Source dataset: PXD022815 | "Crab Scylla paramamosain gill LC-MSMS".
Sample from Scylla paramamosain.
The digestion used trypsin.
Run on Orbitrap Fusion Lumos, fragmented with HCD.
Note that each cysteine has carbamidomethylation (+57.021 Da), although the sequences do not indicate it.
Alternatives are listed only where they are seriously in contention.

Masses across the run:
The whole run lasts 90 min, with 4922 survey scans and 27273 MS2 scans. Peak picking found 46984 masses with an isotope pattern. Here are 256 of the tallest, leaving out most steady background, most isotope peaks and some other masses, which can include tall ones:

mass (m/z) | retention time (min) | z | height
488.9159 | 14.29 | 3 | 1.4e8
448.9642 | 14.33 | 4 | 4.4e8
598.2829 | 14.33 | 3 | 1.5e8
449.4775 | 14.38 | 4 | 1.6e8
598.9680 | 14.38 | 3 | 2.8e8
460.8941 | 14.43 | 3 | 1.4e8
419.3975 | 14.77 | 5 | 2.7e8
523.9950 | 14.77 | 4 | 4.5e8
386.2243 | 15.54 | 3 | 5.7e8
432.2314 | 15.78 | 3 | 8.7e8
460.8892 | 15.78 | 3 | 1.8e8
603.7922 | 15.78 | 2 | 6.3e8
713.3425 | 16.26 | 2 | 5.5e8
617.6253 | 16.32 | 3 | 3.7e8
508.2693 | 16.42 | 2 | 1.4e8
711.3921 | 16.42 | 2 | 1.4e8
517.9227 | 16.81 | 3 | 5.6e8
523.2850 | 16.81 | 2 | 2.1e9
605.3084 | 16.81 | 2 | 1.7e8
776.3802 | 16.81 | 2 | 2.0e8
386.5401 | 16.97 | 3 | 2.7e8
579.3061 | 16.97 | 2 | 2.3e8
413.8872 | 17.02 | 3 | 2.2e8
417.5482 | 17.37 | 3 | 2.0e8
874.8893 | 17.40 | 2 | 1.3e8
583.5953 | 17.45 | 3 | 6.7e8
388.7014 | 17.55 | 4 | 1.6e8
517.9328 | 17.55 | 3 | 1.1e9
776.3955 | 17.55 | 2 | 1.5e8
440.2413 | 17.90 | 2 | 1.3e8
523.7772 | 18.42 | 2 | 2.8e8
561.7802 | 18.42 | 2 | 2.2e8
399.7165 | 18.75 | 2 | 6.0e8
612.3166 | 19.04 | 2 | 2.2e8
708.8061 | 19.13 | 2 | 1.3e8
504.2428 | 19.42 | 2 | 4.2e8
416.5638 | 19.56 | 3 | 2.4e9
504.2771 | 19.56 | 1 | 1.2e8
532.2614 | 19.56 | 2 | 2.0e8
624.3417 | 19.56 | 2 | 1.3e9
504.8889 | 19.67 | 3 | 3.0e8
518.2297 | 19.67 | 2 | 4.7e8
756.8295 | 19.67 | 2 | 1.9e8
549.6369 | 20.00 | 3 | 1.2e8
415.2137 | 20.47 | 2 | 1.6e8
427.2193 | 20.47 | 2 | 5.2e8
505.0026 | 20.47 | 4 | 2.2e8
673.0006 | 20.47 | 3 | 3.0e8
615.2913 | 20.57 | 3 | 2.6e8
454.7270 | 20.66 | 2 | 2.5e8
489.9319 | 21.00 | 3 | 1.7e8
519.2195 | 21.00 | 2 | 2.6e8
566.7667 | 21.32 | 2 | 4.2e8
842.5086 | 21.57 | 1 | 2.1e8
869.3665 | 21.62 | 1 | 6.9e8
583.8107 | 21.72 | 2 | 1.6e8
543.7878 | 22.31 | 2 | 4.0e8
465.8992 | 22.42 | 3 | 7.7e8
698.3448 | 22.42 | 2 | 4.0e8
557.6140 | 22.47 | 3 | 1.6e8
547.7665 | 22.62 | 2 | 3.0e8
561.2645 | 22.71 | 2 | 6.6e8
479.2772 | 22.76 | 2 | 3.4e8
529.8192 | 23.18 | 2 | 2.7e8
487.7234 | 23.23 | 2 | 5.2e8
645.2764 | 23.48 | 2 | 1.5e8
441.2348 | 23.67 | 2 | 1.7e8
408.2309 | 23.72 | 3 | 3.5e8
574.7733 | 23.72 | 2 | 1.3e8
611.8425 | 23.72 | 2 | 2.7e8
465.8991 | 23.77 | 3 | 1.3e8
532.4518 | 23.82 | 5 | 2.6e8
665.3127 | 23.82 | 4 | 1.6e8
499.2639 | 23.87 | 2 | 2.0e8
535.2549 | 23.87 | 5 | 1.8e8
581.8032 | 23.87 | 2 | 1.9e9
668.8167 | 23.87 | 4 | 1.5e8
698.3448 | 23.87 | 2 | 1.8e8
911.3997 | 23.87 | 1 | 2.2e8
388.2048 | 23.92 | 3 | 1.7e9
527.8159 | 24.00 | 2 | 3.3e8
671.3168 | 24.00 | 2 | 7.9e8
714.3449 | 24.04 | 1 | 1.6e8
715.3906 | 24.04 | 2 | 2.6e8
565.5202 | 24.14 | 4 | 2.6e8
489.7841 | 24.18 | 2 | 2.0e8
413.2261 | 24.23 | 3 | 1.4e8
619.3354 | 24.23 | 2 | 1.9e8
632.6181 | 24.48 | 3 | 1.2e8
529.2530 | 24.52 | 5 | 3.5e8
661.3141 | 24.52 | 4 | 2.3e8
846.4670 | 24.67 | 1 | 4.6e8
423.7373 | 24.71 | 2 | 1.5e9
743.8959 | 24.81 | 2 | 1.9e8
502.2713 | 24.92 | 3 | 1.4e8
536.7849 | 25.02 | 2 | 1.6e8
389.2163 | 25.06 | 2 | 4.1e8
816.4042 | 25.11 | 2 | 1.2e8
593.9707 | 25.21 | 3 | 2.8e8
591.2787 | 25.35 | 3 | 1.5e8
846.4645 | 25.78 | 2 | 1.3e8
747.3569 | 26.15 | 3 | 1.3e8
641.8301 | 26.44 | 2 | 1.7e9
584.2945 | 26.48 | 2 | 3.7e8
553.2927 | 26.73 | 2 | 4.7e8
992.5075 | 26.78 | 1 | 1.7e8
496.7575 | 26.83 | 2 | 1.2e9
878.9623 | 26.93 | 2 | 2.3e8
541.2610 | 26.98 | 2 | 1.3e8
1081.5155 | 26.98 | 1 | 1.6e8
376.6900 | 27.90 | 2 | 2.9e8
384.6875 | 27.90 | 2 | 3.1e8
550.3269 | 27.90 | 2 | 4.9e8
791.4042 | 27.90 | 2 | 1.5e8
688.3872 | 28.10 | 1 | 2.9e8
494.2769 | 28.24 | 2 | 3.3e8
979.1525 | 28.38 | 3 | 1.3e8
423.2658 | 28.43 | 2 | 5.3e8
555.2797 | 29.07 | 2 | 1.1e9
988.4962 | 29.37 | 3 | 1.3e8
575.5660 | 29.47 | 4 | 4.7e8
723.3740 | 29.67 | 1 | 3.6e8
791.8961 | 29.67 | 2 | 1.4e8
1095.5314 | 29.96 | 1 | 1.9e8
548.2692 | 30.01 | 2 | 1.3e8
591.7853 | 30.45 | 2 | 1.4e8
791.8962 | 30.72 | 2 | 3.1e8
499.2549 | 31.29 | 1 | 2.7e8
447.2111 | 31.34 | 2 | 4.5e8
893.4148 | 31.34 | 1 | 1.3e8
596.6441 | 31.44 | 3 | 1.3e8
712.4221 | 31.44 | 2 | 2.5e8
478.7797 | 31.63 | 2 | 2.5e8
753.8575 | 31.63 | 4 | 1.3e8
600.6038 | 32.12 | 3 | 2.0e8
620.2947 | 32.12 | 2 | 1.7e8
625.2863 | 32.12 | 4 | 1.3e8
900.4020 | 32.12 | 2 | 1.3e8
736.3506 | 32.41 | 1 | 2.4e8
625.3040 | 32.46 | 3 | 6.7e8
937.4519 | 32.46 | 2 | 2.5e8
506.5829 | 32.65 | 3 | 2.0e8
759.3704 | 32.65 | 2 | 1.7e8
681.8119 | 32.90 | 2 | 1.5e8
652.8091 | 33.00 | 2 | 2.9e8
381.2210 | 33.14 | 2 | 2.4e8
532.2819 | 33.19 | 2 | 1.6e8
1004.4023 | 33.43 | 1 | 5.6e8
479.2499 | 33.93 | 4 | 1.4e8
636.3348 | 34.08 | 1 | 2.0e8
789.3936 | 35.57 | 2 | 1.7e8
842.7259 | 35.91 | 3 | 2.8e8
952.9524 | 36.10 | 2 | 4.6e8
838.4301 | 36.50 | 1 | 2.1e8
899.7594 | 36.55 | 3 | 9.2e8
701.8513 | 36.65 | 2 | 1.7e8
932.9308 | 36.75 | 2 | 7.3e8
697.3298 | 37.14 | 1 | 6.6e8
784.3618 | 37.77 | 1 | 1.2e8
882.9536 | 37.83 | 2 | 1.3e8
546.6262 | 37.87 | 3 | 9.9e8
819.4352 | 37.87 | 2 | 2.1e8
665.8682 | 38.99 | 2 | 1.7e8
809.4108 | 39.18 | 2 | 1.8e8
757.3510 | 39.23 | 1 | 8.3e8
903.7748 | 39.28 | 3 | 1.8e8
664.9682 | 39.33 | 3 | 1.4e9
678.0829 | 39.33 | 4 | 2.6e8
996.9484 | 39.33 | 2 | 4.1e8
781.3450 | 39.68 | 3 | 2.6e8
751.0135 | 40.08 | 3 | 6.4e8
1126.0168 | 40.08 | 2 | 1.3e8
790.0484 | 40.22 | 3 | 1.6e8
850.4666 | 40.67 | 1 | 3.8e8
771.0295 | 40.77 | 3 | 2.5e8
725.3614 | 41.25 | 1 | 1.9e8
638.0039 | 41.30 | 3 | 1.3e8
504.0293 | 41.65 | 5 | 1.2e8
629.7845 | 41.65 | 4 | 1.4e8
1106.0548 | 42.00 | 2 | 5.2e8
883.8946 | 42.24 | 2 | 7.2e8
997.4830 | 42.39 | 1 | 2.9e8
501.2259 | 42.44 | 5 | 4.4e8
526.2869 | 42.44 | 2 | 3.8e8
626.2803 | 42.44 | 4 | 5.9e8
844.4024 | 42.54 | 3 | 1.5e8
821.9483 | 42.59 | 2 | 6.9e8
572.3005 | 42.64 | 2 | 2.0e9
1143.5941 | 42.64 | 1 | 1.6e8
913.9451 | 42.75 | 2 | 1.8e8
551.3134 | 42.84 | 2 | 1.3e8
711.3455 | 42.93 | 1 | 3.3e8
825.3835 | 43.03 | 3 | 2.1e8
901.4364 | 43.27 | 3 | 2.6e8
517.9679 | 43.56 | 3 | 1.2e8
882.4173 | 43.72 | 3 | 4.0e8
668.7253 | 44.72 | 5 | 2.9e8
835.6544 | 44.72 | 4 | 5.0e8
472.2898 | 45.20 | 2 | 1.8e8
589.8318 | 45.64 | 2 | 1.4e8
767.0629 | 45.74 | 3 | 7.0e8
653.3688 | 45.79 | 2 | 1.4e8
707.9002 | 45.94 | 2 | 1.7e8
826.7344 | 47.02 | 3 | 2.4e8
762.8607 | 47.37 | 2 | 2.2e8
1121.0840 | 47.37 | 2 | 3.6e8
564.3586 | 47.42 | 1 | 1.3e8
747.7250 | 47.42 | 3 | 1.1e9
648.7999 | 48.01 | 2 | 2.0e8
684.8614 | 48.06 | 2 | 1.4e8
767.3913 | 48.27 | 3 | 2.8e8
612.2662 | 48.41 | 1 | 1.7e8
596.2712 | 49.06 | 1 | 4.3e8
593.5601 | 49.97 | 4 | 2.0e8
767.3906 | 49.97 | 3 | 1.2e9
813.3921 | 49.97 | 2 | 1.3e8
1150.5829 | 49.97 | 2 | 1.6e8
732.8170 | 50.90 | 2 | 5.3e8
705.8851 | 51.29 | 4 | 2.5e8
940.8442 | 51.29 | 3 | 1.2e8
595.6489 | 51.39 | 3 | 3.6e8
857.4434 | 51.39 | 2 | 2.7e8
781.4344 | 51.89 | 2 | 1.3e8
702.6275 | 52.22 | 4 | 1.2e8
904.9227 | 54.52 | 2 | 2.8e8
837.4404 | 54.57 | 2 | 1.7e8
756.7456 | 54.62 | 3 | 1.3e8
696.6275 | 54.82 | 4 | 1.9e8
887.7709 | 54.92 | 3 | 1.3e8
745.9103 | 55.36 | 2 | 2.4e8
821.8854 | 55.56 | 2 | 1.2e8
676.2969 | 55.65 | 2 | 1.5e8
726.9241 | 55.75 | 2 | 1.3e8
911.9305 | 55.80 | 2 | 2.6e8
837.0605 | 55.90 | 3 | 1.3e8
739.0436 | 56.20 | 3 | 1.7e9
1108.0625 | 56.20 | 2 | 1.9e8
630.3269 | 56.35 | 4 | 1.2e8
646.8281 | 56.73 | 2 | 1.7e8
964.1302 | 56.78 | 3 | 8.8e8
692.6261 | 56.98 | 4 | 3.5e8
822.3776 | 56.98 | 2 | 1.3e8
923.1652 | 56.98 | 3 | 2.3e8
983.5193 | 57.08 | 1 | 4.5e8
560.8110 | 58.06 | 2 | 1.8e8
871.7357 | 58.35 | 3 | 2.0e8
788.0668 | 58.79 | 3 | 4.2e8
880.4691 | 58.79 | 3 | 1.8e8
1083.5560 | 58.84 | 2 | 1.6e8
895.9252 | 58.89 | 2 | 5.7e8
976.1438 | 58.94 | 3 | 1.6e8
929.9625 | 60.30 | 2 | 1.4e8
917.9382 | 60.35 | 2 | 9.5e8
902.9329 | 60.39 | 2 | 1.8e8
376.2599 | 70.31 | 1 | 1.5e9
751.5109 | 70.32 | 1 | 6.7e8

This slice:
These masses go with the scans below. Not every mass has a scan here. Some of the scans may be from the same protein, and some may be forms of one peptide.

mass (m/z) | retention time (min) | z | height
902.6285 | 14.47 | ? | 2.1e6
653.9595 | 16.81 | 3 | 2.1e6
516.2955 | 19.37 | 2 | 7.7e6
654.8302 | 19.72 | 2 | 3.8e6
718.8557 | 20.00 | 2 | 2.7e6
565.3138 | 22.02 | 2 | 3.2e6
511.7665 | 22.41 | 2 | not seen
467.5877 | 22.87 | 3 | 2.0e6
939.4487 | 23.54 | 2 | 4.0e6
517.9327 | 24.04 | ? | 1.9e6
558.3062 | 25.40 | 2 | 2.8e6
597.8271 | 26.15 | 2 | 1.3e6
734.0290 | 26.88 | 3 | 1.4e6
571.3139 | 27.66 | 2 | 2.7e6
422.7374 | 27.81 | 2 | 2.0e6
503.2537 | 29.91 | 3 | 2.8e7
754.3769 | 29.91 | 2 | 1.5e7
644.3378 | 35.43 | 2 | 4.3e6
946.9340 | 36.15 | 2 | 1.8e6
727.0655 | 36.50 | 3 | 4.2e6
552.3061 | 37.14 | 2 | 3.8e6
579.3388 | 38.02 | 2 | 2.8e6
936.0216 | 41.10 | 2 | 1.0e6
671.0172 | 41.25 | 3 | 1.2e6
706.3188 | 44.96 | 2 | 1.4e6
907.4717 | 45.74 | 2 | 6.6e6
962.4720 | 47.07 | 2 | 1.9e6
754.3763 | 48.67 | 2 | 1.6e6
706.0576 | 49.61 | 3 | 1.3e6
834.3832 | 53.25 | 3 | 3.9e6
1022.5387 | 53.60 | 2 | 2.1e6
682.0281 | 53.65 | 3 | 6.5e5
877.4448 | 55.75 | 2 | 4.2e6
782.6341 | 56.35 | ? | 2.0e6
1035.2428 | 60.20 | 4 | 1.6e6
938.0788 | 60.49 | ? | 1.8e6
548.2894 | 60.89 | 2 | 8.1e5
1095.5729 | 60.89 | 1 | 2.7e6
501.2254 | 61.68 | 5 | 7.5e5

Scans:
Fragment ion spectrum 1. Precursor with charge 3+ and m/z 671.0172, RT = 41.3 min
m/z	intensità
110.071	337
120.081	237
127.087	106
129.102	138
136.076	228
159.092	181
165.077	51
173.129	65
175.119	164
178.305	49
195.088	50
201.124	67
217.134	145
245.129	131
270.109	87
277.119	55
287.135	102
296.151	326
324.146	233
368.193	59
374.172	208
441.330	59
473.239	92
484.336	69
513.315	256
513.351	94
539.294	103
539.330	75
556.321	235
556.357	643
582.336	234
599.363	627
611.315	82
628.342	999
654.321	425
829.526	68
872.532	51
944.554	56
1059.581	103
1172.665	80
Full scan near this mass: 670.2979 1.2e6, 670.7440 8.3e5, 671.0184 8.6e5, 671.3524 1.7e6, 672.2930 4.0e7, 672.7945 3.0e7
Matched peaks: none
Candidate: none found

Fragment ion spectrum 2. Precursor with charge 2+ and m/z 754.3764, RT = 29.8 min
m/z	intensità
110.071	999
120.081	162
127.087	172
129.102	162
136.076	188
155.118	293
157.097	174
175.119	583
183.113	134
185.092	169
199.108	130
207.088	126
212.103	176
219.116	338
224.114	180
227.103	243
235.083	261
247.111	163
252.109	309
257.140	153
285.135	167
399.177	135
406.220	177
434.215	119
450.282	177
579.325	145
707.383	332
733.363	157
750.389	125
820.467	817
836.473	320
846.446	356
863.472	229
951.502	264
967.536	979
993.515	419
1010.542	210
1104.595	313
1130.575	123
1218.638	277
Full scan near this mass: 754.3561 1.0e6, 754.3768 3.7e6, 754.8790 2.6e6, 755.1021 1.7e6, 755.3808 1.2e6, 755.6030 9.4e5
Matched peaks: none
Candidate: unknown

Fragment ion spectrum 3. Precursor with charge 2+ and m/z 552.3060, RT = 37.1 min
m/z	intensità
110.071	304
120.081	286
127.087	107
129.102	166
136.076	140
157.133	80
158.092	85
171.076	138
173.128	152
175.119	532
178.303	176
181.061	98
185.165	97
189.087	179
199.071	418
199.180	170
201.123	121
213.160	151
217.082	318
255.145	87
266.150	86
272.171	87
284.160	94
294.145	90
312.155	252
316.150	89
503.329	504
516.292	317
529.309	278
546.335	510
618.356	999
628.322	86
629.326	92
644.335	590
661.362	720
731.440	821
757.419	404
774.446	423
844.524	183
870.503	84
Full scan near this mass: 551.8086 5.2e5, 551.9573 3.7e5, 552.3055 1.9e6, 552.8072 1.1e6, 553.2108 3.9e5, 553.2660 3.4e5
Matched peaks: 158.092: y(1)-NH3 | 173.128: int SI-CO | 175.119: y(1) | 189.087: a(2) | 199.071: b(2)-H2O | 201.123: int SI | 217.082: b(2) | 312.155: b(3)-H2O | 316.150: int IDS | 529.309: y(4)-NH3 | 546.335: y(4) | 644.335: y(5)-NH3 | 661.362: y(5) | 757.419: y(6)-NH3 | 774.446: y(6) | 870.503: y(7)-NH3
Candidate: ESIIDSLK(+43.01)R
Probability correct: 0.85
Not ruled out: none in contention

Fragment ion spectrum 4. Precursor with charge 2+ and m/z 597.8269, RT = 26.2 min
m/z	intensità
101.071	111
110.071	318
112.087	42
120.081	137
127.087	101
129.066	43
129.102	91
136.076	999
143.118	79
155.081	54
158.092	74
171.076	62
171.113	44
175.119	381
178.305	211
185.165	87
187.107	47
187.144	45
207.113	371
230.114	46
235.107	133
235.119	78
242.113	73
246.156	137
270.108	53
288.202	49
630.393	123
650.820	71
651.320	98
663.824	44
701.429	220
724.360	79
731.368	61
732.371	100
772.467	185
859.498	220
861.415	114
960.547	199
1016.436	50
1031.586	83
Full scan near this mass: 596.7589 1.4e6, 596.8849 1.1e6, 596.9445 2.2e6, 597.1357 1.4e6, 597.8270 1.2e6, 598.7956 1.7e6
Matched peaks: 101.071: imm Q | 112.087: imm R-NH3 | 136.076: imm Y | 158.092: y(1)-NH3 | 175.119: y(1) | 207.113: a(2) | 230.114: int TQ | 235.107: b(2) | 288.202: y(2) | 630.393: y(5) | 701.429: y(6) | 772.467: y(7) | 859.498: y(8) | 960.547: y(9) | 1031.586: y(10)
Candidate: YATSAATQILR
Probability correct: 0.99
Not ruled out: none in contention

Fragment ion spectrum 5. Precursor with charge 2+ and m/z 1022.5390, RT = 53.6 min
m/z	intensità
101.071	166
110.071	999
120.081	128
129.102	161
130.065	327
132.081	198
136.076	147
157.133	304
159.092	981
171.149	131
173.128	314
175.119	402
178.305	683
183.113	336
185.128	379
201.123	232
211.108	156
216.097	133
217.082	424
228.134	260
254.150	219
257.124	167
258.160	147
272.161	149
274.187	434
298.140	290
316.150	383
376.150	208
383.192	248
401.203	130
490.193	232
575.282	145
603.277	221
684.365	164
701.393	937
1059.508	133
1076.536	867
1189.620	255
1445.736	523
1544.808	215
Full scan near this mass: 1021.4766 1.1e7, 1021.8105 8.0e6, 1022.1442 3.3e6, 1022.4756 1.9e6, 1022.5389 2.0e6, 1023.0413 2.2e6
Matched peaks: 101.071: imm Q | 136.076: imm Y | 157.133: a(2) | 173.128: int LS-CO | 175.119: y(1) | 183.113: int LS-H2O | 185.128: b(2) | 201.123: int LS | 217.082: int SE | 228.134: int NL | 254.150: b(3)-H2O | 257.124: int GAQ | 272.161: b(3) | 274.187: y(2) | 298.140: int SEV-H2O | 316.150: int SEV | 376.150: int PYD | 383.192: b(4)-H2O | 401.203: b(4) | 490.193: int PYDN | 603.277: int PYDNL | 684.365: y(6)-NH3 | 701.393: y(6) | 1059.508: y(9)-NH3 | 1076.536: y(9) | 1189.620: y(10) | 1445.736: y(13) | 1544.808: y(14)
Candidate: ALSEVVGAQLPYDNLAEVR
Probability correct: 0.99
Not ruled out: none in contention

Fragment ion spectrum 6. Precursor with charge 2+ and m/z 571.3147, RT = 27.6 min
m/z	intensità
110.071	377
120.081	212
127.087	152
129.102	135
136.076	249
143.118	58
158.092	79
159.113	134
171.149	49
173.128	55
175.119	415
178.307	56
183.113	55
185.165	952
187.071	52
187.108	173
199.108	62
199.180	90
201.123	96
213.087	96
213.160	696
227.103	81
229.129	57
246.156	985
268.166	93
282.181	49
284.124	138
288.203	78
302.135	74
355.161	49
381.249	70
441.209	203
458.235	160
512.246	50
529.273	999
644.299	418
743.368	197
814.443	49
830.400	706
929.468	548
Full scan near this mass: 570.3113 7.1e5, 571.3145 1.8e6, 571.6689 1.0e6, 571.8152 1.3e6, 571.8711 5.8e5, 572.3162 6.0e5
Matched peaks: 158.092: y(1)-NH3 | 159.113: int VS-CO | 175.119: y(1) | 185.165: a(2) | 187.071: int DA | 187.108: int VS | 213.087: int PD | 213.160: b(2) | 229.129: y(2)-NH3 | 246.156: y(2) | 284.124: int DAP | 302.135: int SVD | 355.161: int APDA | 381.249: b(4)-H2O | 441.209: y(4)-NH3 | 458.235: y(4) | 512.246: y(5)-NH3 | 529.273: y(5) | 644.299: y(6) | 743.368: y(7) | 830.400: y(8) | 929.468: y(9)
Candidate: LVVSVDAPDAR
Probability correct: 0.99
Not ruled out: none in contention

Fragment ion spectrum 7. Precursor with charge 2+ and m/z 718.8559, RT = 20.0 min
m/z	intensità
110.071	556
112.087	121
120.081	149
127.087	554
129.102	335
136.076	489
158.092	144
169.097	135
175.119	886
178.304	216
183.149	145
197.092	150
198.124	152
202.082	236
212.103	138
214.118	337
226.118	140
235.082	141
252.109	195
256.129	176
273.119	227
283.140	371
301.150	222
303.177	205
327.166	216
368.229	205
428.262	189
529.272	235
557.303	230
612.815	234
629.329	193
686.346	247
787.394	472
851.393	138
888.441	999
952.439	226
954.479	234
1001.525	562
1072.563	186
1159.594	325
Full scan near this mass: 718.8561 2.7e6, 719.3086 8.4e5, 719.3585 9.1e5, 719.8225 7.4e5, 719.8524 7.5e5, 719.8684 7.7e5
Matched peaks: 112.087: imm R-NH3 | 158.092: y(1)-NH3 | 175.119: y(1) | 197.092: b(2)-NH3 | 214.118: b(2) | 273.119: int NSA | 283.140: b(3)-H2O | 301.150: b(3) | 428.262: y(4)-CH4SO | 557.303: y(5)-CH4SO | 686.346: y(6)-CH4SO | 787.394: y(7)-CH4SO | 851.393: y(7) | 888.441: y(8)-CH4SO | 952.439: y(8) | 1001.525: y(9)-CH4SO | 1072.563: y(10)-CH4SO | 1159.594: y(11)-CH4SO
Candidate: VNSALTTEEVM(+15.99)AR
Probability correct: 0.90
Not ruled out: none in contention

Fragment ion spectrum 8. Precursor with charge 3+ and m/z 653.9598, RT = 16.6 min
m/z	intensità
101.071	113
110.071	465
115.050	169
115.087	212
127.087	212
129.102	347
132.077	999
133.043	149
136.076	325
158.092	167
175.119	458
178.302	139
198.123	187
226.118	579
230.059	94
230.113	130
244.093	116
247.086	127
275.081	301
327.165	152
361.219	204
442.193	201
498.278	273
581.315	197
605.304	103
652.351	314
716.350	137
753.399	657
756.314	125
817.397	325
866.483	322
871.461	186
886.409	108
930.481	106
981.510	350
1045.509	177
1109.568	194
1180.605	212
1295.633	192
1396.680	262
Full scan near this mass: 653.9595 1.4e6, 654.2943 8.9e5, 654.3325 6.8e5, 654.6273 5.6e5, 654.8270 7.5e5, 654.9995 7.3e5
Matched peaks: 101.071: imm Q | 110.071: imm H | 133.043: imm C(cam) | 158.092: y(1)-NH3 | 175.119: y(1) | 247.086: a(2) | 275.081: b(2) | 327.165: int PQT | 361.219: y(3) | 442.193: int PQTD | 498.278: y(4) | 581.315: y(5)-CH4SO | 652.351: y(6)-CH4SO | 716.350: y(6) | 753.399: y(7)-CH4SO | 817.397: y(7) | 866.483: y(8)-CH4SO | 930.481: y(8) | 981.510: y(9)-CH4SO | 1045.509: y(9) | 1109.568: y(10)-CH4SO | 1180.605: y(11)-CH4SO | 1295.633: y(12)-CH4SO | 1396.680: y(13)-CH4SO
Candidate: NCPQTDAQDITAM(+15.99)HSVR
Probability correct: 0.99
Not ruled out: none in contention

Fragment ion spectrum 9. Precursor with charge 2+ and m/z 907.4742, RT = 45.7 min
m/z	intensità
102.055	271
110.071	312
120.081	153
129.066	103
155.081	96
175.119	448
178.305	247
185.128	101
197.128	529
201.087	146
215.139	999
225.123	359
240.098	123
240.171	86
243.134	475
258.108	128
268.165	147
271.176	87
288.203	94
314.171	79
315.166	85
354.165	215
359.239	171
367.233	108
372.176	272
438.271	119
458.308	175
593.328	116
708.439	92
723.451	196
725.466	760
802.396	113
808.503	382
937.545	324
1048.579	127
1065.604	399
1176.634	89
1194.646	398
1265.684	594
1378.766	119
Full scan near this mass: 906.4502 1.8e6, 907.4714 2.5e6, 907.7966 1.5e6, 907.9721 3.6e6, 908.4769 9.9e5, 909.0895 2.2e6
Matched peaks: 102.055: a(1) | 155.081: int PG | 175.119: y(1) | 185.128: int IA | 201.087: int AE | 215.139: a(2) | 225.123: b(2)-H2O | 240.098: int EQ-H2O | 243.134: b(2) | 258.108: int EQ | 268.165: int PGI | 271.176: y(2)-NH3 | 288.203: y(2) | 314.171: int EIA | 354.165: b(3)-H2O | 359.239: y(3) | 367.233: int PGIV | 372.176: b(3) | 438.271: int PGIVA | 458.308: y(4) | 708.439: y(7)-NH3 | 725.466: y(7) | 808.503: y(8)-CH4SO | 937.545: y(9)-CH4SO | 1065.604: y(10)-CH4SO | 1194.646: y(11)-CH4SO | 1265.684: y(12)-CH4SO | 1378.766: y(13)-CH4SO
Candidate: EIEIAEQEM(+15.99)PGIVALR
Probability correct: 0.90
Not ruled out: none in contention

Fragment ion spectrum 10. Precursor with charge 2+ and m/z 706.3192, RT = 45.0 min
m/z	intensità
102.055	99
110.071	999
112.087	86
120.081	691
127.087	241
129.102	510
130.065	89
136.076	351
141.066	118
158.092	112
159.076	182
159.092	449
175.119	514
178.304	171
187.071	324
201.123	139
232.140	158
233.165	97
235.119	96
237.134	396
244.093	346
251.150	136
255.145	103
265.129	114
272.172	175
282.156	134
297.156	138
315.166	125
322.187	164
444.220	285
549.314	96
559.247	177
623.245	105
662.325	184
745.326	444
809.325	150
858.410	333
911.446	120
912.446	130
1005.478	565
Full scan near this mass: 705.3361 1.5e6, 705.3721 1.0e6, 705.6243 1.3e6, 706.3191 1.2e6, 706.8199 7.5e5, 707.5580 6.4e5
Matched peaks: 102.055: imm E | 112.087: imm R-NH3 | 120.081: imm F | 158.092: y(1)-NH3 | 159.076: a(2) | 159.092: imm W | 175.119: y(1) | 187.071: b(2) | 232.140: y(2) | 244.093: b(3) | 444.220: y(4)-CH4SO | 559.247: y(5)-CH4SO | 623.245: y(5) | 745.326: y(6)-CH4SO | 809.325: y(6) | 858.410: y(7)-CH4SO | 1005.478: y(8)-CH4SO
Candidate: GEGVFLWDM(+15.99)EGR
Probability correct: 0.99
Not ruled out: none in contention

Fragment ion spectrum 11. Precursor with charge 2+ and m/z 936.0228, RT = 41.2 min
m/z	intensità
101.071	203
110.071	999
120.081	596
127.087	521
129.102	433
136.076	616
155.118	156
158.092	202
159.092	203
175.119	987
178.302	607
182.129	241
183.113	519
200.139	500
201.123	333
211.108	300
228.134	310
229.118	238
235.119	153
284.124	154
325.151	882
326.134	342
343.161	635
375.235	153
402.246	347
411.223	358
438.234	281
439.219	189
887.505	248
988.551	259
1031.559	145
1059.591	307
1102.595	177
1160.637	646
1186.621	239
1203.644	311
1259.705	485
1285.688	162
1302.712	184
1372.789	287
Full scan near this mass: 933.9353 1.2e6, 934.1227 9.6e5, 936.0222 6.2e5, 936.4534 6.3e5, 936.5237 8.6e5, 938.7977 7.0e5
Matched peaks: none
Candidate: unidentified

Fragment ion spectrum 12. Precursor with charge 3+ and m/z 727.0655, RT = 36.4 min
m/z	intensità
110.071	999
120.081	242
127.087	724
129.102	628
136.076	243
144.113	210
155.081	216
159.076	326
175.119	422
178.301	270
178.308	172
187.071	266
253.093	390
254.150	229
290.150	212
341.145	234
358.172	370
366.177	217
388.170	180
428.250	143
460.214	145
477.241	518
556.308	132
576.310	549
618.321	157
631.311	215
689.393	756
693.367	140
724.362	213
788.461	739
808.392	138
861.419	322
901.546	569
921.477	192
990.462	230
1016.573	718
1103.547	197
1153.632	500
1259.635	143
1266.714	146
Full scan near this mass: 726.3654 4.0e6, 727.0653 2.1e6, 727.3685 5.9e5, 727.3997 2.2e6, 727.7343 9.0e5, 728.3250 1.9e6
Matched peaks: 110.071: imm H | 159.076: a(2) | 175.119: y(1) | 187.071: b(2) | 253.093: int HD | 341.145: b(3)-NH3 | 358.172: b(3) | 366.177: int IHD | 428.250: int LDKA | 460.214: y(5)-NH3 | 477.241: y(5) | 576.310: y(6) | 631.311: b(11)-NH3++ | 689.393: y(7) | 788.461: y(8) | 901.546: y(9) | 1016.573: y(10) | 1153.632: y(11) | 1266.714: y(12)
Candidate: DAK(+43.01)LDKAQIHDIVLVGGSTR
Probability correct: 0.90
Not ruled out: none in contention

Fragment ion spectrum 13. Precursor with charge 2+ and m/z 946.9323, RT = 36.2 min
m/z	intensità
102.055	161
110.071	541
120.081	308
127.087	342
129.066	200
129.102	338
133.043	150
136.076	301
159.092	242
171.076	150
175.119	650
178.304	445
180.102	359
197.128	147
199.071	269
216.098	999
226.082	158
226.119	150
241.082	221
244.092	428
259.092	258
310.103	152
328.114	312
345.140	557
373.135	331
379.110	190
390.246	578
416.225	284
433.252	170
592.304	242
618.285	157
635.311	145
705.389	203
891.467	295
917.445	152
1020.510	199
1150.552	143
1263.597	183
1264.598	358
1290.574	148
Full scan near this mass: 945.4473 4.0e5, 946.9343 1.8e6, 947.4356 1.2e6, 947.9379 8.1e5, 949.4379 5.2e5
Matched peaks: none
Candidate: unidentified

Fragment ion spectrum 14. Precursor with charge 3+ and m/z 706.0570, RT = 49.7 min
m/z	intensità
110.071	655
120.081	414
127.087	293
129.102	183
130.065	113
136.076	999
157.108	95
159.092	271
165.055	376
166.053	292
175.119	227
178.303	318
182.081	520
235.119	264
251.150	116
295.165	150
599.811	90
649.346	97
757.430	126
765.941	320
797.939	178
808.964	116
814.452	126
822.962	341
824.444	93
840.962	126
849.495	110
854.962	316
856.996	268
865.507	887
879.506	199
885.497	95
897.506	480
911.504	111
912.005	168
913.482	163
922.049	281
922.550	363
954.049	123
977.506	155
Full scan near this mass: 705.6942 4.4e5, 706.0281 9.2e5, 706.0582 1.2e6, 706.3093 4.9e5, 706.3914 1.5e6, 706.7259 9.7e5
Matched peaks: 136.076: imm Y | 182.081: y(1) | 295.165: y(2) | 797.939: b(15)++ | 824.444: b(8)-H2O | 849.495: b(9)-CH4SO | 854.962: b(17)++ | 911.504: b(18)++ | 912.005: b(18)++ 13C | 977.506: y(9)
Candidate: RPM(+15.99)VVVGSALLSRPDGGLLY
Probability correct: 0.90
Not ruled out: none in contention

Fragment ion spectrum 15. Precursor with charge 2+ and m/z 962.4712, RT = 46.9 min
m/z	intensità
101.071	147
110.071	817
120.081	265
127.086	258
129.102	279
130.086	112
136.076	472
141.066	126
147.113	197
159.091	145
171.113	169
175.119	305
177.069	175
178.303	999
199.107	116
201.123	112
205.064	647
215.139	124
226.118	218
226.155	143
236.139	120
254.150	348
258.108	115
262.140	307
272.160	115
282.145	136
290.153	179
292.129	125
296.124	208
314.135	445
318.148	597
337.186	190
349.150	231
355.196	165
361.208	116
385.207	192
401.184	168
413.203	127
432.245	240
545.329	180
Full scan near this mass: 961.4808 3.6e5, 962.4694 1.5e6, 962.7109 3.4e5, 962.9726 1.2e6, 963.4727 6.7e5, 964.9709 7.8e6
Matched peaks: 101.071: imm Q | 129.102: y(1)-H2O | 130.086: y(1)-NH3 | 136.076: imm Y | 141.066: b(2)-CH4SO | 147.113: y(1) | 177.069: a(2) | 205.064: b(2) | 254.150: b(3)-CH4SO | 258.108: int AEG | 262.140: y(2) | 272.160: int GLT | 290.153: a(3) | 296.124: int PTD-H2O | 314.135: int PTD | 318.148: b(3) | 349.150: int GYQ | 355.196: b(4)-CH4SO | 361.208: y(3) | 401.184: b(4)-H2O | 413.203: int PTDV | 432.245: y(4) | 545.329: y(5)
Candidate: M(+15.99)GLTPTDVAEGYQLAVDK
Probability correct: 0.90
Not ruled out: none in contention

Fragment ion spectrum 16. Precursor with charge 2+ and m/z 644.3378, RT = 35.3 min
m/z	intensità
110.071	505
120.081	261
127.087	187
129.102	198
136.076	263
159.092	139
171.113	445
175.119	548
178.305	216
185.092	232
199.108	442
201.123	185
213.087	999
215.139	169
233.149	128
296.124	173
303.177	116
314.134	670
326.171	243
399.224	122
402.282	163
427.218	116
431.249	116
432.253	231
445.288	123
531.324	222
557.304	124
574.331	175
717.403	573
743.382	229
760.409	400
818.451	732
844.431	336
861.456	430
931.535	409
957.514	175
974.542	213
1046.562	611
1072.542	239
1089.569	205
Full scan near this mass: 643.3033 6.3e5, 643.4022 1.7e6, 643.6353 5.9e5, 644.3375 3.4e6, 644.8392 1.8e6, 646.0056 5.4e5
Matched peaks: 159.092: imm W | 171.113: a(2) | 175.119: y(1) | 185.092: int PD-CO | 199.108: b(2) | 213.087: int PD | 215.139: int LT | 296.124: b(3)-H2O | 314.134: b(3) | 326.171: int PDL | 399.224: a(4) | 427.218: b(4) | 445.288: y(3) | 557.304: y(4)-NH3 | 574.331: y(4) | 743.382: y(5)-NH3 | 760.409: y(5) | 844.431: y(6)-NH3 | 861.456: y(6) | 957.514: y(7)-NH3 | 974.542: y(7) | 1072.542: y(8)-NH3 | 1089.569: y(8)
Candidate: TPDLTWEK(+43.01)VR
Probability correct: 0.85
Not ruled out: none in contention

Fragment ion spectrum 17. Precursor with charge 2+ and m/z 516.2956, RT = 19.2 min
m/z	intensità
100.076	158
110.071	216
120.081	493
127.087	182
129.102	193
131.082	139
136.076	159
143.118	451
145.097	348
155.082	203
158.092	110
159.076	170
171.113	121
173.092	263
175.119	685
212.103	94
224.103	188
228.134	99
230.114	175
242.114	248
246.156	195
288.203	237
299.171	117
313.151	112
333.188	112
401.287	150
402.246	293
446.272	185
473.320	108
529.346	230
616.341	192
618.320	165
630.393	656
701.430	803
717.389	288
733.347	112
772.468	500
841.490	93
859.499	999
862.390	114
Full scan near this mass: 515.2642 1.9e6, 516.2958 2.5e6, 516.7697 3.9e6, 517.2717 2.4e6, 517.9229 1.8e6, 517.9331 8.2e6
Against scan 4, this peptide measures about 163.06 Da lighter. The peaks in common include that scan's y(1), y(2), y(5), y(6), y(7) and y(8).
Matched peaks: 131.082: int SA-CO | 145.097: a(2) | 155.082: b(2)-H2O | 158.092: y(1)-NH3 | 159.076: int SA | 173.092: b(2) | 175.119: y(1) | 212.103: int TQ-H2O | 230.114: int TQ | 242.114: b(3)-H2O | 288.203: y(2) | 313.151: b(4)-H2O | 401.287: y(3) | 529.346: y(4) | 630.393: y(5) | 701.430: y(6) | 772.468: y(7) | 841.490: y(8)-H2O | 859.499: y(8)
Candidate: ATSAATQILR
Probability correct: 0.99
Not ruled out: none in contention

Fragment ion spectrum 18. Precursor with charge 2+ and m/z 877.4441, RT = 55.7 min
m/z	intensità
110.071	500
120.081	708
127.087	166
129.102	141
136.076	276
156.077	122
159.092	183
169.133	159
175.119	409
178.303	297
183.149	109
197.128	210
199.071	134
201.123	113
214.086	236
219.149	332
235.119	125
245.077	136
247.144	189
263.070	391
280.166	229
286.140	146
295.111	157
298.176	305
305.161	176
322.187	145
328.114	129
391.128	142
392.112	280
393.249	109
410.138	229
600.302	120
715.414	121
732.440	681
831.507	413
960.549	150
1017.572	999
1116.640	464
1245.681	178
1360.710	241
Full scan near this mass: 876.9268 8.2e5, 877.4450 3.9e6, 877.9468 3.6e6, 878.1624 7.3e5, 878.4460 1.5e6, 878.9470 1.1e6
Matched peaks: 120.081: imm F | 169.133: int VP-CO | 175.119: y(1) | 197.128: int VP | 201.123: int VT | 219.149: a(2) | 245.077: int DE | 247.144: b(2) | 263.070: int M(+15.99)D | 280.166: int PVT-H2O | 286.140: int EVG | 295.111: int FM(+15.99) | 298.176: int PVT | 305.161: y(2)-NH3 | 322.187: y(2) | 392.112: int M(+15.99)DE | 410.138: int FM(+15.99)D | 715.414: y(6)-NH3 | 732.440: y(6) | 831.507: y(7) | 960.549: y(8) | 1017.572: y(9) | 1116.640: y(10) | 1245.681: y(11) | 1360.710: y(12)
Candidate: VFM(+15.99)DEVGEVPVTIFR
Probability correct: 0.99
Not ruled out: none in contention

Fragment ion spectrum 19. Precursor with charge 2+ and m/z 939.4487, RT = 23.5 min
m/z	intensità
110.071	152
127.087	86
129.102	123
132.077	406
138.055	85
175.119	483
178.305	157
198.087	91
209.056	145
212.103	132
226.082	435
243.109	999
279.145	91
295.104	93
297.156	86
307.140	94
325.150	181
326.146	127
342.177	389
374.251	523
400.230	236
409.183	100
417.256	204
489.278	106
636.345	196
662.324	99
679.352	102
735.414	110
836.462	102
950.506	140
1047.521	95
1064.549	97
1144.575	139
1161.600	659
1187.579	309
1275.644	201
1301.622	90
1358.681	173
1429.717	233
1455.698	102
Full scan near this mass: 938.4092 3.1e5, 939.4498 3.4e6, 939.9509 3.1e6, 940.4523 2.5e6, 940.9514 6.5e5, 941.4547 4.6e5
Matched peaks: none
Candidate: no peptide assigned

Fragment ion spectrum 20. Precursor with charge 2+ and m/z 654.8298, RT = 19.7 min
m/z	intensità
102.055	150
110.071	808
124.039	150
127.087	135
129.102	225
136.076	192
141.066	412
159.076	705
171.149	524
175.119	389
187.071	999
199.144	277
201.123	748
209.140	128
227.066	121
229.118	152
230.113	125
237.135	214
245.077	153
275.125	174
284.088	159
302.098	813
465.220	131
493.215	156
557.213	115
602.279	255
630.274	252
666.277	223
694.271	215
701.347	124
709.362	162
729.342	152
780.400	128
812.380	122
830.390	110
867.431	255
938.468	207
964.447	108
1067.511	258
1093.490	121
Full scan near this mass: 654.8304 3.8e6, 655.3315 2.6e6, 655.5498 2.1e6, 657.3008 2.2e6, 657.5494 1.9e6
Matched peaks: none
Candidate: unassigned

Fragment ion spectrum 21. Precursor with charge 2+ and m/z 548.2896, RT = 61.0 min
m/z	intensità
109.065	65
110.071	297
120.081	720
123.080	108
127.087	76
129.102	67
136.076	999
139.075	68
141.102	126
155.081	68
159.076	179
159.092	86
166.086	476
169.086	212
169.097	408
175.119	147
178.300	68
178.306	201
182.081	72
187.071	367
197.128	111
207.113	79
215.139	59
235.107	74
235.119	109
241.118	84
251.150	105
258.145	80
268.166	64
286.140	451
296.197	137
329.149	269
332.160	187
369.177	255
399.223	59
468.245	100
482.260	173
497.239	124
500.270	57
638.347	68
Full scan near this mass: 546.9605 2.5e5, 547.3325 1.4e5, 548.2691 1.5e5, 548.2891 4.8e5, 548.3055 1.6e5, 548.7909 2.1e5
Matched peaks: 120.081: imm F | 136.076: imm Y | 141.102: int PA-CO | 159.076: a(2) | 166.086: y(1) | 169.097: int PA | 187.071: b(2) | 197.128: int VP | 207.113: int AY-CO | 215.139: int IT | 235.107: int AY | 258.145: a(3) | 268.166: int VPA | 286.140: b(3) | 329.149: y(2) | 332.160: int PAY | 399.223: b(4) | 482.260: b(5)-H2O | 497.239: y(4) | 500.270: b(5)
Candidate: DAVITVPAYF
Probability correct: 0.99
Not ruled out: none in contention

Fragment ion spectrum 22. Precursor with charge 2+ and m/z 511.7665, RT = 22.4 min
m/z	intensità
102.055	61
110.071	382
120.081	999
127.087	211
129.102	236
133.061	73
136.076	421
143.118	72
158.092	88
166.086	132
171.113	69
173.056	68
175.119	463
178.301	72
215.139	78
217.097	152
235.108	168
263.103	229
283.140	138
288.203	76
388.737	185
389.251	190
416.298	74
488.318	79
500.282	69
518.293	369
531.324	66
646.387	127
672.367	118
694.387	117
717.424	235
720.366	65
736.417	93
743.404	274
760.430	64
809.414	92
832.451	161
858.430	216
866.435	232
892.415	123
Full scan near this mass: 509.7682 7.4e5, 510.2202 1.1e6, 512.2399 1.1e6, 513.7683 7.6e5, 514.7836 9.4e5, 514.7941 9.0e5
Matched peaks: none
Candidate: no confident match

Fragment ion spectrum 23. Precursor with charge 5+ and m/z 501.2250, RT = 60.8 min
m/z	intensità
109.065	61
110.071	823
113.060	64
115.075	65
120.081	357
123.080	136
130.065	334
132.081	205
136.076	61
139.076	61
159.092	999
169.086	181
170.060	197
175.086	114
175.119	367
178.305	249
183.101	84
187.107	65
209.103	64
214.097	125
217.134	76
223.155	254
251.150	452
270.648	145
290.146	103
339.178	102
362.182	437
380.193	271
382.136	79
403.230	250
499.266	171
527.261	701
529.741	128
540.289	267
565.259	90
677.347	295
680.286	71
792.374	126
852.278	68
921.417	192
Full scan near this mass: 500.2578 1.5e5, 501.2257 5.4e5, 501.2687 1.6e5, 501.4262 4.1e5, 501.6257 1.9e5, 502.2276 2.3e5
Matched peaks: none
Candidate: no peptide assigned

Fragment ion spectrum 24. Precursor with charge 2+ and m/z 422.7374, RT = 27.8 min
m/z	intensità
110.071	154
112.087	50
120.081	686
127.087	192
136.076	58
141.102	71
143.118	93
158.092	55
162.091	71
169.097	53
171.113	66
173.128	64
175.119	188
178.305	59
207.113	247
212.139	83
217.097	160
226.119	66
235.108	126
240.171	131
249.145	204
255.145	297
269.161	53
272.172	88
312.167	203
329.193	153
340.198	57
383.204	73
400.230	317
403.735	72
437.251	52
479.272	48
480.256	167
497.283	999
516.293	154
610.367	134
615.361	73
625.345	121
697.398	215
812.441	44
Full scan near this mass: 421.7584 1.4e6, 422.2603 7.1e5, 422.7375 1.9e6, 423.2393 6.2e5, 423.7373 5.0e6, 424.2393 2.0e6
Matched peaks: 112.087: imm R-NH3 | 120.081: imm F | 141.102: int PA-CO | 158.092: y(1)-NH3 | 169.097: int PA | 175.119: y(1) | 207.113: a(2) | 217.097: b(2)-H2O | 226.119: int PAG | 235.108: b(2) | 249.145: y(5)++ | 255.145: y(2)-NH3 | 272.172: y(2) | 312.167: y(3)-NH3 | 329.193: y(3) | 340.198: y(7)-H2O++ | 383.204: y(4)-NH3 | 400.230: y(4) | 480.256: y(5)-NH3 | 497.283: y(5) | 610.367: y(6) | 697.398: y(7)
Candidate: FSLPAGPR
Probability correct: 0.99
Not ruled out: none in contention

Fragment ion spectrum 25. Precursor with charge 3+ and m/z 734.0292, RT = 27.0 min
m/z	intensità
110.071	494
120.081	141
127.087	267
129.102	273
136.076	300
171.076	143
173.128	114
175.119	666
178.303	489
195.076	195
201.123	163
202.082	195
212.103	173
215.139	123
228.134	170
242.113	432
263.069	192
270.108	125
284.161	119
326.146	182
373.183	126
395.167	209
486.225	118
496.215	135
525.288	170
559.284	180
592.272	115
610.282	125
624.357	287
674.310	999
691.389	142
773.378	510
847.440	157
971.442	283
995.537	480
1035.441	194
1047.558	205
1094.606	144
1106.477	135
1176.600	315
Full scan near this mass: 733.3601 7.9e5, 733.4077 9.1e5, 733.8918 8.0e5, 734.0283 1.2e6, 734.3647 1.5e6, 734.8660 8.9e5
Matched peaks: 110.071: imm H | 175.119: y(1) | 202.082: int SN | 228.134: int NI | 263.069: int M(+15.99)D | 373.183: b(3) | 525.288: y(4) | 559.284: b(5) | 624.357: y(5) | 674.310: b(6) | 773.378: b(7) | 971.442: b(9)-CH4SO | 995.537: y(9) | 1035.441: b(9) | 1094.606: y(10) | 1106.477: b(10)
Candidate: RTDSVDVM(+15.99)DAVGSNIVVNHR
Probability correct: 0.99
Not ruled out: none in contention

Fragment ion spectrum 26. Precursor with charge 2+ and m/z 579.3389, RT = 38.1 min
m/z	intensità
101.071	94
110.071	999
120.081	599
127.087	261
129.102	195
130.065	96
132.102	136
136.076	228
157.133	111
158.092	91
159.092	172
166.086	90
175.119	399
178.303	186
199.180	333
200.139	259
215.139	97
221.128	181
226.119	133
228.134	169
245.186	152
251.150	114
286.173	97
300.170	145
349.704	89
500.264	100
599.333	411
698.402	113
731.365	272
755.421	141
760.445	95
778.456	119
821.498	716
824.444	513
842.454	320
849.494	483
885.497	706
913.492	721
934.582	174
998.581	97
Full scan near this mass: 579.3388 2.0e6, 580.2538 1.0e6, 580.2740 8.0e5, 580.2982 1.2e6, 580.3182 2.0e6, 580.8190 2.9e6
Matched peaks: 132.102: y(1) | 245.186: y(2) | 300.170: b(5)++ | 349.704: b(6)++ | 500.264: b(4) | 599.333: b(5) | 698.402: b(6) | 755.421: b(7) | 778.456: b(8)-CH4SO | 824.444: b(8)-H2O | 842.454: b(8) | 849.494: b(9)-CH4SO | 885.497: a(9) | 913.492: b(9)
Candidate: RPM(+15.99)VVVGSALL
Probability correct: 0.98
Not ruled out: none in contention

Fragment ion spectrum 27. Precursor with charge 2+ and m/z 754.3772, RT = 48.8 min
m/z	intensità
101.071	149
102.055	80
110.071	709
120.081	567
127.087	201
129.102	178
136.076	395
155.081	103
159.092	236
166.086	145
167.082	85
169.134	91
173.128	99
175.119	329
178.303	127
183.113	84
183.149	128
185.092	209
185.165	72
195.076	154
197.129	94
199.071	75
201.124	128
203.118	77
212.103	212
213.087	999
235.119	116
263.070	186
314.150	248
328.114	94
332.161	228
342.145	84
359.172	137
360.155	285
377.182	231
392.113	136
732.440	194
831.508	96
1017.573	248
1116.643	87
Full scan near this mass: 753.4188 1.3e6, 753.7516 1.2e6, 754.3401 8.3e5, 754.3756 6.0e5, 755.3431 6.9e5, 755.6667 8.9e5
Relative to scan 18, the neutral mass is about 246.13 Da lighter. Shared peaks include scan 18's y(1), y(6), y(7), y(9) and y(10).
Matched peaks: 102.055: imm E | 120.081: imm F | 175.119: y(1) | 199.071: b(2)-CH4SO | 263.070: b(2) | 328.114: b(3)-CH4SO | 392.113: b(3) | 732.440: y(6) | 831.508: y(7) | 1017.573: y(9) | 1116.643: y(10)
Candidate: M(+15.99)DEVGEVPVTIFR
Probability correct: 0.99
Not ruled out: none in contention

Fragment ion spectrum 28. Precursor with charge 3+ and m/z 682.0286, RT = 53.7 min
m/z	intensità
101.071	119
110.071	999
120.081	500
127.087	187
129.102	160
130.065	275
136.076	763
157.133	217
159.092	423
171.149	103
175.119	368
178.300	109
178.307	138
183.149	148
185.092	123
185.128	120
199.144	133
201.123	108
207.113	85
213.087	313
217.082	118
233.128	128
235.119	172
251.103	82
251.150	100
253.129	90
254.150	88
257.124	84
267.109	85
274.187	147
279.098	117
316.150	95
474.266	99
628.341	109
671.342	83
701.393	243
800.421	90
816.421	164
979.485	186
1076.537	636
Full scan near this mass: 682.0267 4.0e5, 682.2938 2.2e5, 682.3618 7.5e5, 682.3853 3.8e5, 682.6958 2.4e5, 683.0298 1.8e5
The same neutral mass as scan 5, at another charge and at about the same time. Shared peaks include scan 5's b(2), y(1), y(2), y(6) and y(9).
Matched peaks: 101.071: imm Q | 136.076: imm Y | 157.133: a(2) | 175.119: y(1) | 185.128: b(2) | 254.150: b(3)-H2O | 257.124: int GAQ | 274.187: y(2) | 316.150: int SEV | 474.266: y(4) | 701.393: y(6) | 816.421: y(7) | 979.485: y(8) | 1076.537: y(9)
Candidate: ALSEVVGAQLPYDNLAEVR
Probability correct: 0.90
Not ruled out: none in contention

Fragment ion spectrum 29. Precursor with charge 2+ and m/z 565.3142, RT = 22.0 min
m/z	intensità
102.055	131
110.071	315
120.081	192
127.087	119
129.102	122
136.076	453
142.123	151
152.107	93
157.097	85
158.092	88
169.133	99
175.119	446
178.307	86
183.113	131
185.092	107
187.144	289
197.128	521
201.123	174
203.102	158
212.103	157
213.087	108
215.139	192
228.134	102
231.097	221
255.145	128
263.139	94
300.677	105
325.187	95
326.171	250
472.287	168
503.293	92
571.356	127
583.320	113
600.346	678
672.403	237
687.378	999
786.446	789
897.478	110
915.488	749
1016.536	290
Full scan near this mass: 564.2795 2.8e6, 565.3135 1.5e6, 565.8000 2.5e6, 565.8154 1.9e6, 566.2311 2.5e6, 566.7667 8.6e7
Matched peaks: 102.055: imm E | 157.097: int SP-CO | 158.092: y(1)-NH3 | 175.119: y(1) | 185.092: int SP | 187.144: a(2) | 197.128: b(2)-H2O | 203.102: int TE-CO | 212.103: int PN | 213.087: int TE-H2O | 215.139: b(2) | 228.134: int NL | 231.097: int TE | 300.677: y(5)++ | 325.187: int PNL | 326.171: b(3)-H2O | 503.293: y(4) | 583.320: y(5)-NH3 | 600.346: y(5) | 687.378: y(6) | 786.446: y(7) | 897.478: y(8)-H2O | 915.488: y(8) | 1016.536: y(9)
Candidate: LTEVSPNLTR
Probability correct: 0.99
Not ruled out: none in contention

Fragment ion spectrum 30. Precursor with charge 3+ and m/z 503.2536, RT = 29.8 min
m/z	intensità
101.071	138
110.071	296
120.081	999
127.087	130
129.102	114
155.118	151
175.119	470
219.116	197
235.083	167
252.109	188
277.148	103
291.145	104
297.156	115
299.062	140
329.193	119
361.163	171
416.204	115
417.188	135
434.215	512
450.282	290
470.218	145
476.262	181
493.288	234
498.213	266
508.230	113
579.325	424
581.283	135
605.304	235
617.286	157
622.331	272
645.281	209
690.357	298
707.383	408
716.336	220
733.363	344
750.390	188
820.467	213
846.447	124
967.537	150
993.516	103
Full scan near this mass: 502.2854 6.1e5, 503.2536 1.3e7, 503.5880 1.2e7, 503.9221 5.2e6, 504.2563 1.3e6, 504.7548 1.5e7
Matched peaks: 101.071: imm Q | 110.071: imm H | 120.081: imm F | 175.119: y(1) | 219.116: a(2) | 252.109: int NH | 297.156: b(3)-CH4SO | 329.193: y(2)-NH3 | 434.215: b(4)-CH4SO | 470.218: a(4) | 476.262: y(3)-NH3 | 493.288: y(3) | 498.213: b(4) | 581.283: b(5)-CH4SO | 605.304: y(4)-NH3 | 617.286: a(5) | 622.331: y(4) | 645.281: b(5) | 733.363: y(5)-NH3 | 750.390: y(5) | 846.447: y(6)-NH3 | 993.516: y(7)-NH3
Candidate: M(+15.99)VNHFLQEFK(+43.01)R
Probability correct: 0.90
Not ruled out: none in contention

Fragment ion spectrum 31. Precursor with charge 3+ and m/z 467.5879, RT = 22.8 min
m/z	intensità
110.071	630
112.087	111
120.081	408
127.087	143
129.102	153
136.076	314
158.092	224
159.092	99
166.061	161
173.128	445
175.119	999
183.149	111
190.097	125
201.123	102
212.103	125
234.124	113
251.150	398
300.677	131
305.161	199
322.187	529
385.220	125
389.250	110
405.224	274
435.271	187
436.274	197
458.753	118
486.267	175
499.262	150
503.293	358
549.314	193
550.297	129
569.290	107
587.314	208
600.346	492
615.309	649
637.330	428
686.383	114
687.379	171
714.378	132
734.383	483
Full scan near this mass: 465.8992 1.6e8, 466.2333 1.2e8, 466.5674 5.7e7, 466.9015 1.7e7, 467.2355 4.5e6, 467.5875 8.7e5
Compared with scan 29, the neutral mass is about 271.13 Da heavier. Recurring here: scan 29's y(1), y(4), y(5), y(5)++ and y(6). Shifted by that mass: scan 29's b(2) to 486.267 (b(4) here).
Matched peaks: 112.087: imm R-NH3 | 158.092: y(1)-NH3 | 175.119: y(1) | 300.677: y(5)++ | 385.220: b(3) | 389.250: y(3) | 486.267: b(4) | 503.293: y(4) | 587.314: a(5) | 600.346: y(5) | 615.309: b(5) | 686.383: a(6) | 687.379: y(6) | 714.378: b(6)
Candidate: DRLTEVSPNLTR
Probability correct: 0.99
Not ruled out: none in contention

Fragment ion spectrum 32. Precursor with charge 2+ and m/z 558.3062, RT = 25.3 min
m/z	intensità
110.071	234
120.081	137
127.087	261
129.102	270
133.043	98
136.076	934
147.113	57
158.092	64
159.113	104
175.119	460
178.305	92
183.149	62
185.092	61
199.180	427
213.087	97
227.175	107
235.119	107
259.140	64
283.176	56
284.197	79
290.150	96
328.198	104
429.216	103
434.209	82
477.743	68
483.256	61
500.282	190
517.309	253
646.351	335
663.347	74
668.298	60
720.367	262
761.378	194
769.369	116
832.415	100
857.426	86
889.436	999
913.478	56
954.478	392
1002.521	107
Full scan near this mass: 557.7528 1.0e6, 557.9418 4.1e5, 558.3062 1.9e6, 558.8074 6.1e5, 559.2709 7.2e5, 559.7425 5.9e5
Matched peaks: 158.092: y(1)-NH3 | 175.119: y(1) | 199.180: a(2) | 227.175: b(2) | 259.140: y(2)-NH3 | 284.197: b(3) | 500.282: y(5)-NH3 | 517.309: y(5) | 646.351: y(6) | 761.378: y(7) | 832.415: y(8) | 889.436: y(9) | 1002.521: y(10)
Candidate: LLGADEGAITR
Probability correct: 0.99
Not ruled out: none in contention

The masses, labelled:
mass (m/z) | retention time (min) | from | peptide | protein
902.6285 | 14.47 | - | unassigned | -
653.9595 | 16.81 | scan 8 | NCPQTDAQDITAM(+15.99)HSVR | SMB domain-containing protein (A0AAW0V3Y8)
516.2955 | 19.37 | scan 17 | ATSAATQILR | T-complex protein 1 subunit theta (A0AAW0UIU6)
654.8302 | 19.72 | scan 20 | unassigned | -
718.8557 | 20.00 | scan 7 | VNSALTTEEVM(+15.99)AR | Ornithine aminotransferase (A0AAW0SUL5)
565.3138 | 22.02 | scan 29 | LTEVSPNLTR | NADH-ubiquinone oxidoreductase 75 kDa subunit, mitochondrial (A0AAW0UQ39)
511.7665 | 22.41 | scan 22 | unassigned | -
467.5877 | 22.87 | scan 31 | DRLTEVSPNLTR | NADH-ubiquinone oxidoreductase 75 kDa subunit, mitochondrial (A0AAW0UQ39)
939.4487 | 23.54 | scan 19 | unassigned | -
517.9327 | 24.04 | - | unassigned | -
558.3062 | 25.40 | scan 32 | LLGADEGAITR | NADH-ubiquinone oxidoreductase 75 kDa subunit, mitochondrial (A0AAW0UQ39)
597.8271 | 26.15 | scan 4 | YATSAATQILR | T-complex protein 1 subunit theta (A0AAW0UIU6)
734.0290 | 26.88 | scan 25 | RTDSVDVM(+15.99)DAVGSNIVVNHR | NADH-ubiquinone oxidoreductase 75 kDa subunit, mitochondrial (A0AAW0UQ39)
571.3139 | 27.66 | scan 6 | LVVSVDAPDAR | Dolichyl-diphosphooligosaccharide--protein glycosyltransferase subunit 2 (A0AAW0V0E2)
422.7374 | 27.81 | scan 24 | FSLPAGPR | Adenosylhomocysteinase (A0AAW0UNQ7)
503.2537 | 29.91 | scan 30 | M(+15.99)VNHFLQEFK(+43.01)R | Heat shock 70 kDa protein cognate 4 (A0AAW0SHK9)
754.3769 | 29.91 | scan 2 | unassigned | -
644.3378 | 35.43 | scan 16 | TPDLTWEK(+43.01)VR | Adenosylhomocysteinase (A0AAW0UNQ7)
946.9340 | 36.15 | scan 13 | unassigned | -
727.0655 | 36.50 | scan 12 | DAK(+43.01)LDKAQIHDIVLVGGSTR | Heat shock 70 kDa protein cognate 4 (A0AAW0SHK9)
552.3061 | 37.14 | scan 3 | ESIIDSLK(+43.01)R | Adenosylhomocysteinase (A0AAW0UNQ7)
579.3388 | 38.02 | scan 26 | RPM(+15.99)VVVGSALL | NADH-ubiquinone oxidoreductase 75 kDa subunit, mitochondrial (A0AAW0UQ39)
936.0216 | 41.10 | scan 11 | unassigned | -
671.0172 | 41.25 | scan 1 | unassigned | -
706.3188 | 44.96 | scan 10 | GEGVFLWDM(+15.99)EGR | Ornithine aminotransferase (A0AAW0SUL5)
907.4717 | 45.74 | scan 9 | EIEIAEQEM(+15.99)PGIVALR | Adenosylhomocysteinase (A0AAW0UNQ7)
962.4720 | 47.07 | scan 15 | M(+15.99)GLTPTDVAEGYQLAVDK | T-complex protein 1 subunit theta (A0AAW0UIU6)
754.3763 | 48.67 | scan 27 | M(+15.99)DEVGEVPVTIFR | T-complex protein 1 subunit theta (A0AAW0UIU6)
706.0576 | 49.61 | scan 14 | RPM(+15.99)VVVGSALLSRPDGGLLY | NADH-ubiquinone oxidoreductase 75 kDa subunit, mitochondrial (A0AAW0UQ39)
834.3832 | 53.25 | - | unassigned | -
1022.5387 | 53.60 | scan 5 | ALSEVVGAQLPYDNLAEVR | NADH-ubiquinone oxidoreductase 75 kDa subunit, mitochondrial (A0AAW0UQ39)
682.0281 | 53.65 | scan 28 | ALSEVVGAQLPYDNLAEVR | NADH-ubiquinone oxidoreductase 75 kDa subunit, mitochondrial (A0AAW0UQ39)
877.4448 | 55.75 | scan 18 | VFM(+15.99)DEVGEVPVTIFR | T-complex protein 1 subunit theta (A0AAW0UIU6)
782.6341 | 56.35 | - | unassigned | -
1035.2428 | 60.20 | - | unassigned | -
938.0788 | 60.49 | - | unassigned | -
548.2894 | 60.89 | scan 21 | DAVITVPAYF | Heat shock 70 kDa protein cognate 4 (A0AAW0SHK9)
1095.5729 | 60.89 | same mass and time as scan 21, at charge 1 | DAVITVPAYF | Heat shock 70 kDa protein cognate 4 (A0AAW0SHK9)
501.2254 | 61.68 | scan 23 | unassigned | -

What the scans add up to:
- Scans 3, 9, 16 and 24: 4 peptides of Adenosylhomocysteinase (O3P69_002437, A0AAW0UNQ7). These scans cover residues 42-49, 107-122, 283-291 and 399-408 of its 518 residues.
- Scans 4, 15, 17, 18 and 27: 5 peptides of T-complex protein 1 subunit theta (O3P69_003037, A0AAW0UIU6). These scans cover residues 121-138, 350-364 and 510-520 of its 546 residues.
- Scans 5, 14, 25, 26, 28, 29, 31 and 32: 7 peptides of NADH-ubiquinone oxidoreductase 75 kDa subunit, mitochondrial (O3P69_002825, A0AAW0UQ39). These scans cover residues 240-259, 463-482, 539-549 and 617-647 of its 717 residues.
- Scans 7 and 10: 2 peptides of Ornithine aminotransferase (O3P69_018722, A0AAW0SUL5). These scans cover residues 64-76 and 95-106 of its 458 residues.
- Scans 12, 21 and 30: 3 peptides of Heat shock 70 kDa protein cognate 4 (O3P69_009666, A0AAW0SHK9). These scans cover residues 180-189, 276-286 and 362-381 of its 689 residues.